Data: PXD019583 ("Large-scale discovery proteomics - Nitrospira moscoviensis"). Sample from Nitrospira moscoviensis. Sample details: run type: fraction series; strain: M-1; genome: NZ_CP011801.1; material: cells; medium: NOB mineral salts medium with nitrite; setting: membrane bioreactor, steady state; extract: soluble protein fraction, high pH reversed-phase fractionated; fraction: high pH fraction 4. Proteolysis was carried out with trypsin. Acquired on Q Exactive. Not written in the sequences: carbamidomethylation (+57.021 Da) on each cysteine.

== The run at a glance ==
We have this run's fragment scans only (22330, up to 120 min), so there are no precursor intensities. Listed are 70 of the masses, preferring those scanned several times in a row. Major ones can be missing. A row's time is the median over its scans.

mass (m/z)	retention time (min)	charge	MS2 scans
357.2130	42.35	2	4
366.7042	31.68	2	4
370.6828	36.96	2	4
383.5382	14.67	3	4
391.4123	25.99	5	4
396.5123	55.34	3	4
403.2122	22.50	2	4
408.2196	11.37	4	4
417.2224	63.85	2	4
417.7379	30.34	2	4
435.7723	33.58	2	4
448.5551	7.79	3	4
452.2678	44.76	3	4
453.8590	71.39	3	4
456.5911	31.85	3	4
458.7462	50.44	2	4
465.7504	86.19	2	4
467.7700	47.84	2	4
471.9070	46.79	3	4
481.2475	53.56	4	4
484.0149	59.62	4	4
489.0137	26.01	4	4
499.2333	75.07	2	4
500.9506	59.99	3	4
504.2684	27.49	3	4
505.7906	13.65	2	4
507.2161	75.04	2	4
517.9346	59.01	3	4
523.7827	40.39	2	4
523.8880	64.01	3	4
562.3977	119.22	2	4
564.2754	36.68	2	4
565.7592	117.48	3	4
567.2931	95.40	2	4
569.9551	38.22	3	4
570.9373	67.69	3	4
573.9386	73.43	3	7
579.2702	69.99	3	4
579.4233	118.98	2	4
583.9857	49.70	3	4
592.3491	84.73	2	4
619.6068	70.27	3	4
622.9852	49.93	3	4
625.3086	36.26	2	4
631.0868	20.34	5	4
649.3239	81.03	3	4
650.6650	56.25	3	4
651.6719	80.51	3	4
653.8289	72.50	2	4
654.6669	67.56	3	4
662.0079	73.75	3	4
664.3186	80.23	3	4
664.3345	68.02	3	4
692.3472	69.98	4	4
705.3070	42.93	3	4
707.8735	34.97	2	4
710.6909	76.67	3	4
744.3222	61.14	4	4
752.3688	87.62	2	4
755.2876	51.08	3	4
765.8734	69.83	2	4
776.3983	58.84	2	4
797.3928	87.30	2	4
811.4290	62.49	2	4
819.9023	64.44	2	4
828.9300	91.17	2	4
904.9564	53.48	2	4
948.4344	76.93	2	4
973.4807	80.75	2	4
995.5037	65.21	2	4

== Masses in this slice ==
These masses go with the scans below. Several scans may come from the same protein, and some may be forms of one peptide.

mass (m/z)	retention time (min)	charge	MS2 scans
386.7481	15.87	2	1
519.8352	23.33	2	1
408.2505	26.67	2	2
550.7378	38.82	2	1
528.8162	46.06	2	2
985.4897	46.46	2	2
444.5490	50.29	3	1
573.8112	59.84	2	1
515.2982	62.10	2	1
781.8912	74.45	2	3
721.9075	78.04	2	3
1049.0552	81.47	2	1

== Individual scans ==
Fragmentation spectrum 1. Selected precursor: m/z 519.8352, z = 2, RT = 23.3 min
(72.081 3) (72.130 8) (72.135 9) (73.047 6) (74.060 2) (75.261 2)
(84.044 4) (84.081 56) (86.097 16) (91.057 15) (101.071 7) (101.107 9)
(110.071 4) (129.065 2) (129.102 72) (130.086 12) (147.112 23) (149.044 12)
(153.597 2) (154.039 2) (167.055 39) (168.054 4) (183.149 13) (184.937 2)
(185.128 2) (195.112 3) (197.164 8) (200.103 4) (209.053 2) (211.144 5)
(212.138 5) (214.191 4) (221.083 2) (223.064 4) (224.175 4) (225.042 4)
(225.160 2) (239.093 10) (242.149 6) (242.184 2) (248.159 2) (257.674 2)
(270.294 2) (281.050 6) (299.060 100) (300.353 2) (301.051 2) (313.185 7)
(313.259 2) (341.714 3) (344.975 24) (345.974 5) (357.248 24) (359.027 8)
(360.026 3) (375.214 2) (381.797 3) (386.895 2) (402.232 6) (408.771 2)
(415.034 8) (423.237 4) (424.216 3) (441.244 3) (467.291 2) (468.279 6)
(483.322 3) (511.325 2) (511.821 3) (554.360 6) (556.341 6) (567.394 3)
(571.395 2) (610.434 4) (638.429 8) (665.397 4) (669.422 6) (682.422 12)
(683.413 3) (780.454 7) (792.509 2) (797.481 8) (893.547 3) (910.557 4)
Matched peaks: 147.112 [y1], 357.248 [y3], 556.341 [y5], 669.422 [y6], 797.481 [y7], 910.557 [y8], 242.184 [b2], 483.322 [b4], 554.360 [b5], 682.422 [b6], 341.714 [b6++], 129.102 [y1-H2O], 130.086 [y1-NH3], 467.291 [y4-H2O], 468.279 [y4-NH3], 780.454 [y7-NH3], 893.547 [y8-NH3], 224.175 [b2-H2O], 225.160 [b2-NH3], 665.397 [b6-NH3], 101.107 [a1], 214.191 [a2], 511.325 [p-NH3++], 313.185 [internal QLA], 441.244 [internal QLAQ], 84.044 [Q-NH3 immonium], 84.081 [K-NH3 immonium], 86.097 [L/I immonium], 101.071 [Q immonium]
Best candidate: KIQLAQPIK, high
Source protein: Large ribosomal subunit protein bL9 (rplI, A0A0K2G6G8)

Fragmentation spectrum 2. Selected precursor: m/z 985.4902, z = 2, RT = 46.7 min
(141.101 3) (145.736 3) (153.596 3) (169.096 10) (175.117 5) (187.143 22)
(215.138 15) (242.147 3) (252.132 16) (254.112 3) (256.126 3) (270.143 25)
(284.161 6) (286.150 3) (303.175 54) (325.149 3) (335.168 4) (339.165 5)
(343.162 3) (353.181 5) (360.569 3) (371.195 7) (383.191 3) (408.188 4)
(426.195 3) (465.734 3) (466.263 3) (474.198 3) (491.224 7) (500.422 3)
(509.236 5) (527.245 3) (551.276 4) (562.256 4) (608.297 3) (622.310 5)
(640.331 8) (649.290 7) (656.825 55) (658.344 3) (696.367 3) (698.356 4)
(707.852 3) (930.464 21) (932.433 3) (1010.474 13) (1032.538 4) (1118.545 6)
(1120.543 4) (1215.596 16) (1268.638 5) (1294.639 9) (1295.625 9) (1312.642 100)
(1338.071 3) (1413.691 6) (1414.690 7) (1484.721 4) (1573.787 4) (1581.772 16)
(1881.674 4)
Matched peaks: 175.117 [y1], 303.175 [y2], 562.256 [y5], 649.290 [y6], 930.464 [y9], 1118.545 [y11], 1215.596 [y12], 608.297 [y12++], 1312.642 [y13], 656.825 [y13++], 1413.691 [y14], 1484.721 [y15], 1581.772 [y16], 215.138 [b2], 658.344 [b7], 286.150 [y2-NH3], 1294.639 [y13-H2O], 1295.625 [y13-NH3], 698.356 [y14-H2O++], 284.161 [b3-H2O], 371.195 [b4-H2O], 640.331 [b7-H2O], 187.143 [a2], 141.101 [internal PA-CO], 169.096 [internal PA], 252.132 [internal PAT-H2O], 256.126 [internal SPA], 270.143 [internal PAT], 343.162 [internal SSPA], 383.191 [internal TPPS], 551.276 [internal PATPPS], 1414.690 [y14 iso1]
Best candidate: TISSPATPPSTPALSSGDQR, high
Source protein: Uncharacterized protein (NITMOv2_1264, A0A0K2GAR3)

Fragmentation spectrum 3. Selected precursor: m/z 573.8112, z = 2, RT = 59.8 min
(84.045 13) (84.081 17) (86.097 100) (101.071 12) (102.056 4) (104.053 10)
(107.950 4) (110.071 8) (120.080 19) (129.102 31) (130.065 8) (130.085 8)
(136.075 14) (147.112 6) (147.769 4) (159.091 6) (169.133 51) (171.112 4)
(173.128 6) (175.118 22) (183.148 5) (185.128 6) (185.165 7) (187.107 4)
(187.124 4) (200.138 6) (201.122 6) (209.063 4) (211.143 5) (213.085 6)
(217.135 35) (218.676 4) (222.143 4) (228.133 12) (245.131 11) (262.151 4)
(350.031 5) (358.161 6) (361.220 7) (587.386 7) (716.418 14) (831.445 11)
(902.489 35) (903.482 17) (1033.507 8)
Matched peaks: 175.118 [y1], 262.151 [y2], 361.220 [y3], 587.386 [y5], 716.418 [y6], 831.445 [y7], 902.489 [y8], 245.131 [b2], 217.135 [a2], 187.107 [internal VS], 358.161 [internal DEL], 84.045 [E-H2O immonium], 86.097 [L/I immonium], 102.056 [E immonium], 104.053 [M immonium]
Best candidate: LMADELLVSR, high
Source protein: Type II secretion system protein J (NITMOv2_2111, A0A0K2GC54)

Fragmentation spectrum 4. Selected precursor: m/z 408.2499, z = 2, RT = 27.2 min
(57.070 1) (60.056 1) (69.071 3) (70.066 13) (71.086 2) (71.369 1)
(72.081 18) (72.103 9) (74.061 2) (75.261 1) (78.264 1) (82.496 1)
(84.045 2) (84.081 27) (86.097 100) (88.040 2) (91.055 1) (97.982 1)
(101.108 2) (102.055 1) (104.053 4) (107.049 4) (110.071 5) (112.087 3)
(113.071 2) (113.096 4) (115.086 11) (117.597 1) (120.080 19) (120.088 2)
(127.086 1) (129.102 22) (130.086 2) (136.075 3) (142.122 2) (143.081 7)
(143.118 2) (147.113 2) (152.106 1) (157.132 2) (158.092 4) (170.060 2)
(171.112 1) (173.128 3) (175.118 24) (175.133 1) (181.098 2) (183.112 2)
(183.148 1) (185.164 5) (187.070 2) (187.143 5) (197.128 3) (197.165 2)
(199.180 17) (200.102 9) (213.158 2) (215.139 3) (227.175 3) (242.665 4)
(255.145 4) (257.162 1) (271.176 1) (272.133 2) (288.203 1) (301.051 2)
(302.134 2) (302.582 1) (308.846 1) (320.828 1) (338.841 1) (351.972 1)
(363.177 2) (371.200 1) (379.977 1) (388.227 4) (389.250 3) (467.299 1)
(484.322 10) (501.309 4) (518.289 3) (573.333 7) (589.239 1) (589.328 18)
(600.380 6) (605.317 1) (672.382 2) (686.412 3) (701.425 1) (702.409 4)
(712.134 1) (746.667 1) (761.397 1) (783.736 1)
Matched peaks: 175.118 [y1], 288.203 [y2], 389.250 [y3], 518.289 [y4], 589.328 [y5], 702.409 [y6], 227.175 [b2], 158.092 [y1-NH3], 271.176 [y2-NH3], 199.180 [a2], 302.134 [internal AET], 74.061 [T immonium], 84.045 [E-H2O immonium], 86.097 [L/I immonium], 102.055 [E immonium], 112.087 [R-NH3 immonium]
Best candidate: ILAETIR, high
Source protein: Uncharacterized protein (NITMOv2_0581, A0A0K2G8U5)

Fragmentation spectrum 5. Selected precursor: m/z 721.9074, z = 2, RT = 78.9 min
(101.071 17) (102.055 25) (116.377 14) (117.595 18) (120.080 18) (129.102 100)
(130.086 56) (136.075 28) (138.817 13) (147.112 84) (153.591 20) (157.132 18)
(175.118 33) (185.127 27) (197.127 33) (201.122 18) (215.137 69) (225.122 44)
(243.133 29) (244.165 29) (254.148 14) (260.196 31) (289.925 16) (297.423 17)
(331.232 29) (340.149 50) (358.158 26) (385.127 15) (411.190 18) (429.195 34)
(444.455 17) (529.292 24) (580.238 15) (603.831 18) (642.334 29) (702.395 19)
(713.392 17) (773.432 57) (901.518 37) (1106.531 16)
Matched peaks: 147.112 [y1], 260.196 [y2], 331.232 [y3], 702.395 [y6], 773.432 [y7], 901.518 [y8], 243.133 [b2], 358.158 [b3], 429.195 [b4], 129.102 [y1-H2O], 130.086 [y1-NH3], 225.122 [b2-H2O], 340.149 [b3-H2O], 411.190 [b4-H2O], 102.055 [a1], 215.137 [a2], 713.392 [p-NH3++], 157.132 [internal AL-CO], 185.127 [internal AL]
Best candidate: ELDALKAELEALK, high
Source protein: Uncharacterized protein (NITMOv2_1264, A0A0K2GAR3)

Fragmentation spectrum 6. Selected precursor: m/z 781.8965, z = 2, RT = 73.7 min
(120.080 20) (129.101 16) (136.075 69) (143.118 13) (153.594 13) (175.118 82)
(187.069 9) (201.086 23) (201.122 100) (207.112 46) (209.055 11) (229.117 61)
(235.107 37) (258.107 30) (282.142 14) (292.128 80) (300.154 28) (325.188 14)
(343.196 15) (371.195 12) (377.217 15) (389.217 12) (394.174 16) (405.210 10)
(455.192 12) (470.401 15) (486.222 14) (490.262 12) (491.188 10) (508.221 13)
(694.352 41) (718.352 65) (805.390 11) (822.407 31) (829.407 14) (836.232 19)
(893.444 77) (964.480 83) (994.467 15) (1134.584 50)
Matched peaks: 175.118 [y1], 389.217 [y3], 490.262 [y4], 694.352 [y6], 822.407 [y7], 893.444 [y8], 964.480 [y9], 1134.584 [y11], 229.117 [b2], 300.154 [b3], 486.222 [b5], 282.142 [b3-H2O], 201.122 [a2], 187.069 [internal EG], 201.086 [internal AE], 258.107 [internal AEG], 120.080 [F immonium]
Best candidate: DIAEGLAAQGFTVDR, fairly high
Source protein: Large ribosomal subunit protein bL9 (rplI, A0A0K2G6G8)
Probably co-isolated: AYGLYFEPLNCSK (2+), giving 235.107 [b2], 292.128 [b3], 394.174 [y3], 405.210 [b4], 718.352 [y6], 994.467 [y8]

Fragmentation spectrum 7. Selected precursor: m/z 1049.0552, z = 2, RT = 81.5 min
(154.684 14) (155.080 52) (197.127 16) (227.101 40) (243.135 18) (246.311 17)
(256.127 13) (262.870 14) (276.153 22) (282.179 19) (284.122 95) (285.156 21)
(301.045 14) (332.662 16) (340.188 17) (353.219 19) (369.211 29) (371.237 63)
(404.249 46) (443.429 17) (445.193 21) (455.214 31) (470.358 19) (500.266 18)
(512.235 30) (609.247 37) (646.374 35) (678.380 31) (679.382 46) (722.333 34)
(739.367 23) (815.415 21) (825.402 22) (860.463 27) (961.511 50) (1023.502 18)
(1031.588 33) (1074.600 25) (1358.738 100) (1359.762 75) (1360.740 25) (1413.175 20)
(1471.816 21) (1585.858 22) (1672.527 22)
Matched peaks: 276.153 [y2], 404.249 [y3], 646.374 [y5], 860.463 [y7], 961.511 [y8], 1074.600 [y9], 1358.738 [y12], 1471.816 [y13], 1585.858 [y14], 155.080 [b2], 284.122 [b3], 512.235 [b5], 739.367 [b7], 1023.502 [b10], 609.247 [b6-NH3], 722.333 [b7-NH3], 256.127 [a3], 227.101 [internal PE], 285.156 [internal NIG], 445.193 [internal TVDE], 500.266 [internal EIKE]
Best candidate: GPELDNIGNLLTVDEIKEK, high
Source protein: Putative Monoheme cytochrome c (NITMOv2_0733, A0A0K2G8I5)

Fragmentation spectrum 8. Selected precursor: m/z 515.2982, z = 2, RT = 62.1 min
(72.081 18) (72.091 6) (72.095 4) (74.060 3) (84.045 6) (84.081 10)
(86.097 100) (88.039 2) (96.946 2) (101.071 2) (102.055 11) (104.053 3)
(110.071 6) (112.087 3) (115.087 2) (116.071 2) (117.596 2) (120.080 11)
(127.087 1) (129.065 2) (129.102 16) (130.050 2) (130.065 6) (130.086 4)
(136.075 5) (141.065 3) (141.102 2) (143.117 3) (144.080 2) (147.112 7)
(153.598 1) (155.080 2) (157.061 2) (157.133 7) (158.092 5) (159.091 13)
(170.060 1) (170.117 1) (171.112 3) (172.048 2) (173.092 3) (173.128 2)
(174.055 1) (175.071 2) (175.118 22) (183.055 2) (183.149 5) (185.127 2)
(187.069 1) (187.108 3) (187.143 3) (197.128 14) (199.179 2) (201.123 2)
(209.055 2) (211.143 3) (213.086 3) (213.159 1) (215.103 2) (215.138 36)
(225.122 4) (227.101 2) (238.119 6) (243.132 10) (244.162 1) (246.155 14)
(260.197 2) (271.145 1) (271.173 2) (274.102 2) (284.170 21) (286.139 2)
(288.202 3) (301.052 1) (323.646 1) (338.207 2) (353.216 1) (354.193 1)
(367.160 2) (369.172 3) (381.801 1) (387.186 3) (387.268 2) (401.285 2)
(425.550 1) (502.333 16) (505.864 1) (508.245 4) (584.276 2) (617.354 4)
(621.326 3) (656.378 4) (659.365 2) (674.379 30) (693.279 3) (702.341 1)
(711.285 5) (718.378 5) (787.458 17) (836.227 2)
Matched peaks: 175.118 [y1], 288.202 [y2], 401.285 [y3], 502.333 [y4], 617.354 [y5], 674.379 [y6], 787.458 [y7], 243.132 [b2], 158.092 [y1-NH3], 271.173 [y2-NH3], 225.122 [b2-H2O], 338.207 [b3-H2O], 102.055 [a1], 215.138 [a2], 143.117 [internal LG-CO], 171.112 [internal LG], 274.102 [internal GDT], 286.139 [internal LGD], 387.186 [internal LGDT], 74.060 [T immonium], 84.045 [E-H2O immonium], 86.097 [L/I immonium], 88.039 [D immonium], 112.087 [R-NH3 immonium]
Best candidate: ELLGDTLLR, high
Source protein: Ribonuclease D (rnd, A0A0K2GC38)

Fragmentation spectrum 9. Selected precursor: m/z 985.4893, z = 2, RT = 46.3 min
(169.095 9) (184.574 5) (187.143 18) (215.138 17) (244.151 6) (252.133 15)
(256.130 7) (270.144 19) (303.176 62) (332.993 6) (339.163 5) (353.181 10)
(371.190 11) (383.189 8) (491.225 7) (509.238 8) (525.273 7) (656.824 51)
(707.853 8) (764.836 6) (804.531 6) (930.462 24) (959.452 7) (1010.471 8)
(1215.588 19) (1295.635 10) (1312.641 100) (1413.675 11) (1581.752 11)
The same precursor as scan 2 and at about the same time. Shared peaks include scan 2's b2, y2, y9, y12, y13 and y13++.
Matched peaks: 303.176 [y2], 930.462 [y9], 1215.588 [y12], 1312.641 [y13], 656.824 [y13++], 215.138 [b2], 371.190 [b4-H2O], 187.143 [a2], 169.095 [internal PA], 252.133 [internal PAT-H2O], 256.130 [internal SPA], 270.144 [internal PAT], 383.189 [internal TPPS]
Best candidate: TISSPATPPSTPALSSGDQR, fairly high
Source protein: Uncharacterized protein (NITMOv2_1264, A0A0K2GAR3)

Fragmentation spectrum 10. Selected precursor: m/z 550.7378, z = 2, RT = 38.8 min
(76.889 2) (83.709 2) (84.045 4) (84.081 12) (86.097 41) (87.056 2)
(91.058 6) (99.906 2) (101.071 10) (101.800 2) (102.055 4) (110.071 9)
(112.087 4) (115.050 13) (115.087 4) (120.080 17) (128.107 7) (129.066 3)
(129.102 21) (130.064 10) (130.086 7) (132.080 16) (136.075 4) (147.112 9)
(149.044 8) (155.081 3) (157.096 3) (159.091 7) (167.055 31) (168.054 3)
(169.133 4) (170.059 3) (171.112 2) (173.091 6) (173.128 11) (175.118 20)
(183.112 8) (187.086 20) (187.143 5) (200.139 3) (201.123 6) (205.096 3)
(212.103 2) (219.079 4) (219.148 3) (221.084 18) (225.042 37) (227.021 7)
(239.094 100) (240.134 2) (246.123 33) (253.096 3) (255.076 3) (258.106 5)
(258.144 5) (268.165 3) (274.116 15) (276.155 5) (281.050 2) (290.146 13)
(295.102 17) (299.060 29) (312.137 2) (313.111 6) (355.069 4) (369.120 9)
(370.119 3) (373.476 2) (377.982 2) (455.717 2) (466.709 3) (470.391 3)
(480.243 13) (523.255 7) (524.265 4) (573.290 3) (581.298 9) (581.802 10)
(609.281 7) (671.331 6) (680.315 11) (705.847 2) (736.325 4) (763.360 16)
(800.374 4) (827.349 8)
Matched peaks: 147.112 [y1], 276.155 [y2], 480.243 [y4], 609.281 [y5], 680.315 [y6], 827.349 [y7], 274.116 [b2], 129.102 [y1-H2O], 130.086 [y1-NH3], 258.144 [y2-H2O], 763.360 [y7-CH4SO], 246.123 [a2], 84.045 [E-H2O immonium], 84.081 [K-NH3 immonium], 102.055 [E immonium], 120.080 [F immonium], 159.091 [W immonium]
Best candidate: SWM[Oxidation]AEGFEK, high
Source protein: Putative Monoheme cytochrome c (NITMOv2_0733, A0A0K2G8I5)

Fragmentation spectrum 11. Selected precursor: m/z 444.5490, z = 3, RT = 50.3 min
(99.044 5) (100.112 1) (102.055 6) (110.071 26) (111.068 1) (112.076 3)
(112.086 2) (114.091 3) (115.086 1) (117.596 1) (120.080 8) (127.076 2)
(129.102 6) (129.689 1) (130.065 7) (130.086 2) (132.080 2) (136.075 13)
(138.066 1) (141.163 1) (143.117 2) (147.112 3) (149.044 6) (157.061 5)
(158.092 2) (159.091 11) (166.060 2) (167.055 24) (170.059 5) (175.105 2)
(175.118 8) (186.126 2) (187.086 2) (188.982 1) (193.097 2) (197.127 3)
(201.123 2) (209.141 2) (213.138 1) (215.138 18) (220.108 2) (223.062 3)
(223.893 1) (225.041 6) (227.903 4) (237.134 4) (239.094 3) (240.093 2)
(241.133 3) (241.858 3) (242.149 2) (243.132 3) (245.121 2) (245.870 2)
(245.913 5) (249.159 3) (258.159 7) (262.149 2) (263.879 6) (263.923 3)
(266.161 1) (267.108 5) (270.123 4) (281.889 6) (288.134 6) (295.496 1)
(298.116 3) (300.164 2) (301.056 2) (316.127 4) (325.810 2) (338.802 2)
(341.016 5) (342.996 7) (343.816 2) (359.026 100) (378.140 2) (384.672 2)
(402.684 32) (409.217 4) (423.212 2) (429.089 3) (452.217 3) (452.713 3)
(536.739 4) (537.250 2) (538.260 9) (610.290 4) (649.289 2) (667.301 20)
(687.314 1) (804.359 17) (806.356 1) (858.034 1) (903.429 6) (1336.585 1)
Matched peaks: 175.118 [y1], 262.149 [y2], 409.217 [y3], 538.260 [y4], 667.301 [y5], 804.359 [y6], 402.684 [y6++], 903.429 [y7], 452.217 [y7++], 243.132 [b2], 158.092 [y1-NH3], 245.121 [y2-NH3], 649.289 [y5-H2O], 536.739 [y8-NH3++], 215.138 [a2], 423.212 [internal WVH], 102.055 [E immonium], 110.071 [H immonium], 112.086 [R-NH3 immonium], 120.080 [F immonium], 159.091 [W immonium]
Best candidate: LEWVHEEFSR, high
Source protein: Ribonuclease D (rnd, A0A0K2GC38)

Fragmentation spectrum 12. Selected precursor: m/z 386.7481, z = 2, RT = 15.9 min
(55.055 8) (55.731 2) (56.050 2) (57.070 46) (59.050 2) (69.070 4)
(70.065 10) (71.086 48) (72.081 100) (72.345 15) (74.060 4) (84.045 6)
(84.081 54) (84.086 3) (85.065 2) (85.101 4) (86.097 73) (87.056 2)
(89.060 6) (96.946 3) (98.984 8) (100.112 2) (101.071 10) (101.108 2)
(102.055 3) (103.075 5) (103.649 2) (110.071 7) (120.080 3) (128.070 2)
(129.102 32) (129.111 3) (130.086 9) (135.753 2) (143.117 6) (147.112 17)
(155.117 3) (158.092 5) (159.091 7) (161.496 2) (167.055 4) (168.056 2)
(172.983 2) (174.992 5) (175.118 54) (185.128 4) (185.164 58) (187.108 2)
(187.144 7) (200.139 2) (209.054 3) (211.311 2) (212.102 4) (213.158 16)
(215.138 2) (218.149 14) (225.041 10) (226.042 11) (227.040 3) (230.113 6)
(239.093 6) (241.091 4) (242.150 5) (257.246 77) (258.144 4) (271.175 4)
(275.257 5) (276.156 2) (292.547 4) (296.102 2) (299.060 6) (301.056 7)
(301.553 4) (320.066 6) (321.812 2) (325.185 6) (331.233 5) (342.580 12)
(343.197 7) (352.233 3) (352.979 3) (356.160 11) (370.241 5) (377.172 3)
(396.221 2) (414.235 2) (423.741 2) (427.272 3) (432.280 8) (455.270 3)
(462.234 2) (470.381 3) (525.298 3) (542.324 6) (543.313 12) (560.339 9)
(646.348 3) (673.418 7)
Matched peaks: 147.112 [y1], 218.149 [y2], 331.233 [y3], 432.280 [y4], 560.339 [y5], 673.418 [y6], 213.158 [b2], 129.102 [y1-H2O], 130.086 [y1-NH3], 200.139 [y2-H2O], 542.324 [y5-H2O], 543.313 [y5-NH3], 185.164 [a2], 325.185 [internal LQT-H2O], 343.197 [internal LQT], 414.235 [internal QTLA], 72.081 [V immonium], 74.060 [T immonium], 84.045 [Q-NH3 immonium], 84.081 [K-NH3 immonium], 86.097 [L/I immonium], 101.071 [Q immonium], 101.108 [K immonium]
Best candidate: VLQTLAK, high
Source protein: Putative Transcription factor IscR (NITMOv2_4318, A0A0K2GIK0)

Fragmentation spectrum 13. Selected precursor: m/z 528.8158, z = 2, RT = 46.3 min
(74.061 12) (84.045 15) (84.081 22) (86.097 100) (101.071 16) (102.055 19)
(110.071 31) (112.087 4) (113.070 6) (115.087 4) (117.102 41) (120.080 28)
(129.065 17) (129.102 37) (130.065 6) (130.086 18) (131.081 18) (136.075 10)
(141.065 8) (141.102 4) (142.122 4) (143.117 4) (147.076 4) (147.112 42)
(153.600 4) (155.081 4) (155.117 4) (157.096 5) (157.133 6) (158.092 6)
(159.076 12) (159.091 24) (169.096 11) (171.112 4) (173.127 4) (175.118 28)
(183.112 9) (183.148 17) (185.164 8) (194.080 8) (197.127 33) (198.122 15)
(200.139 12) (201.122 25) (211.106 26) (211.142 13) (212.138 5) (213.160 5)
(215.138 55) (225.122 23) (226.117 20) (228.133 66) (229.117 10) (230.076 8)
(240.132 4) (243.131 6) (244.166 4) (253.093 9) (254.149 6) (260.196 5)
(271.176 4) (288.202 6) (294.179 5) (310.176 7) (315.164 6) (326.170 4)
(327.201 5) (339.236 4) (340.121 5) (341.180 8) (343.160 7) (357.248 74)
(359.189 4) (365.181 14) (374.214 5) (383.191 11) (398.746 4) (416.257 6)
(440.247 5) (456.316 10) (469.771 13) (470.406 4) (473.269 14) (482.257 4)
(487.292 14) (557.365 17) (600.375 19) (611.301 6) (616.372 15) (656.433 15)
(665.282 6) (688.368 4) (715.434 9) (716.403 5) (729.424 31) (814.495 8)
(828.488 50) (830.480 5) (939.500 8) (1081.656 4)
Matched peaks: 147.112 [y1], 260.196 [y2], 357.248 [y3], 456.316 [y4], 557.365 [y5], 656.433 [y6], 814.495 [y8], 243.131 [b2], 129.102 [y1-H2O], 130.086 [y1-NH3], 339.236 [y3-H2O], 398.746 [y8-H2O++], 225.122 [b2-H2O], 383.191 [b4-H2O], 482.257 [b5-H2O], 102.055 [a1], 215.138 [a2], 359.189 [internal GTVT], 74.061 [T immonium], 84.045 [E-H2O immonium], 84.081 [K-NH3 immonium], 86.097 [L/I immonium]
Best candidate: ELGTVTVPIK, high
Source protein: Large ribosomal subunit protein bL9 (rplI, A0A0K2G6G8)

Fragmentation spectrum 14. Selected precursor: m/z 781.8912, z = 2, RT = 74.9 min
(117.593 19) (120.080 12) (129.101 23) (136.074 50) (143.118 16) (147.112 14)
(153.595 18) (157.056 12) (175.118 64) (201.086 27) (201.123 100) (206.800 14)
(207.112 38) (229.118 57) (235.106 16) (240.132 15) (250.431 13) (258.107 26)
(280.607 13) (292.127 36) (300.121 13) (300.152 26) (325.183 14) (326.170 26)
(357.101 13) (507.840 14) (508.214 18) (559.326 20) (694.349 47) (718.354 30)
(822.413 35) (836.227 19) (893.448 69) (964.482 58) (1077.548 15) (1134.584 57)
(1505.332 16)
The same precursor as scan 6. The peaks in common include scan 6's b2, b3, y1, y6, y7, y8, y9 and y11.
Matched peaks: 175.118 [y1], 694.349 [y6], 822.413 [y7], 893.448 [y8], 964.482 [y9], 1077.548 [y10], 1134.584 [y11], 229.118 [b2], 300.152 [b3], 201.123 [a2], 201.086 [internal AE], 258.107 [internal AEG], 120.080 [F immonium]
Best candidate: DIAEGLAAQGFTVDR, high
Source protein: Large ribosomal subunit protein bL9 (rplI, A0A0K2G6G8)

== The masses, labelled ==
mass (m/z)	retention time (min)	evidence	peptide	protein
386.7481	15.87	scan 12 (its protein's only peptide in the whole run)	VLQTLAK	Putative Transcription factor IscR (A0A0K2GIK0) (rests on one peptide)
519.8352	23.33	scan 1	KIQLAQPIK	rplI
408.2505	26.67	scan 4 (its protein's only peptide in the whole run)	ILAETIR	Uncharacterized protein (A0A0K2G8U5) (rests on one peptide)
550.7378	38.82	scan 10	SWM[Oxidation]AEGFEK	Putative Monoheme cytochrome c (A0A0K2G8I5)
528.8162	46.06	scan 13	ELGTVTVPIK	rplI
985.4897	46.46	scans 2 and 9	TISSPATPPSTPALSSGDQR	Uncharacterized protein (A0A0K2GAR3)
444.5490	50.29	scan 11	LEWVHEEFSR	rnd
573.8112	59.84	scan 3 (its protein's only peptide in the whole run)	LMADELLVSR	Type II secretion system protein J (A0A0K2GC54) (rests on one peptide)
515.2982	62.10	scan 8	ELLGDTLLR	rnd
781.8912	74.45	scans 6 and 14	DIAEGLAAQGFTVDR	rplI
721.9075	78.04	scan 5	ELDALKAELEALK	Uncharacterized protein (A0A0K2GAR3)
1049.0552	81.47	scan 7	GPELDNIGNLLTVDEIKEK	Putative Monoheme cytochrome c (A0A0K2G8I5)

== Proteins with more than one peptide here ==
- Scans 1, 6, 13 and 14: 3 peptides of Large ribosomal subunit protein bL9 (rplI, A0A0K2G6G8). These scans cover residues 97-111 and 113-131 of its 158 residues.
- Scans 2, 5 and 9: 2 peptides of Uncharacterized protein (NITMOv2_1264, A0A0K2GAR3). These scans cover residues 221-240 and 252-264 of its 273 residues.
- Scans 7 and 10: 2 peptides of Putative Monoheme cytochrome c (NITMOv2_0733, A0A0K2G8I5). These scans cover residues 192-210 and 216-224 of its 268 residues.
- Scans 8 and 11: 2 peptides of Ribonuclease D (rnd, A0A0K2GC38). These scans cover residues 181-190 and 364-372 of its 396 residues.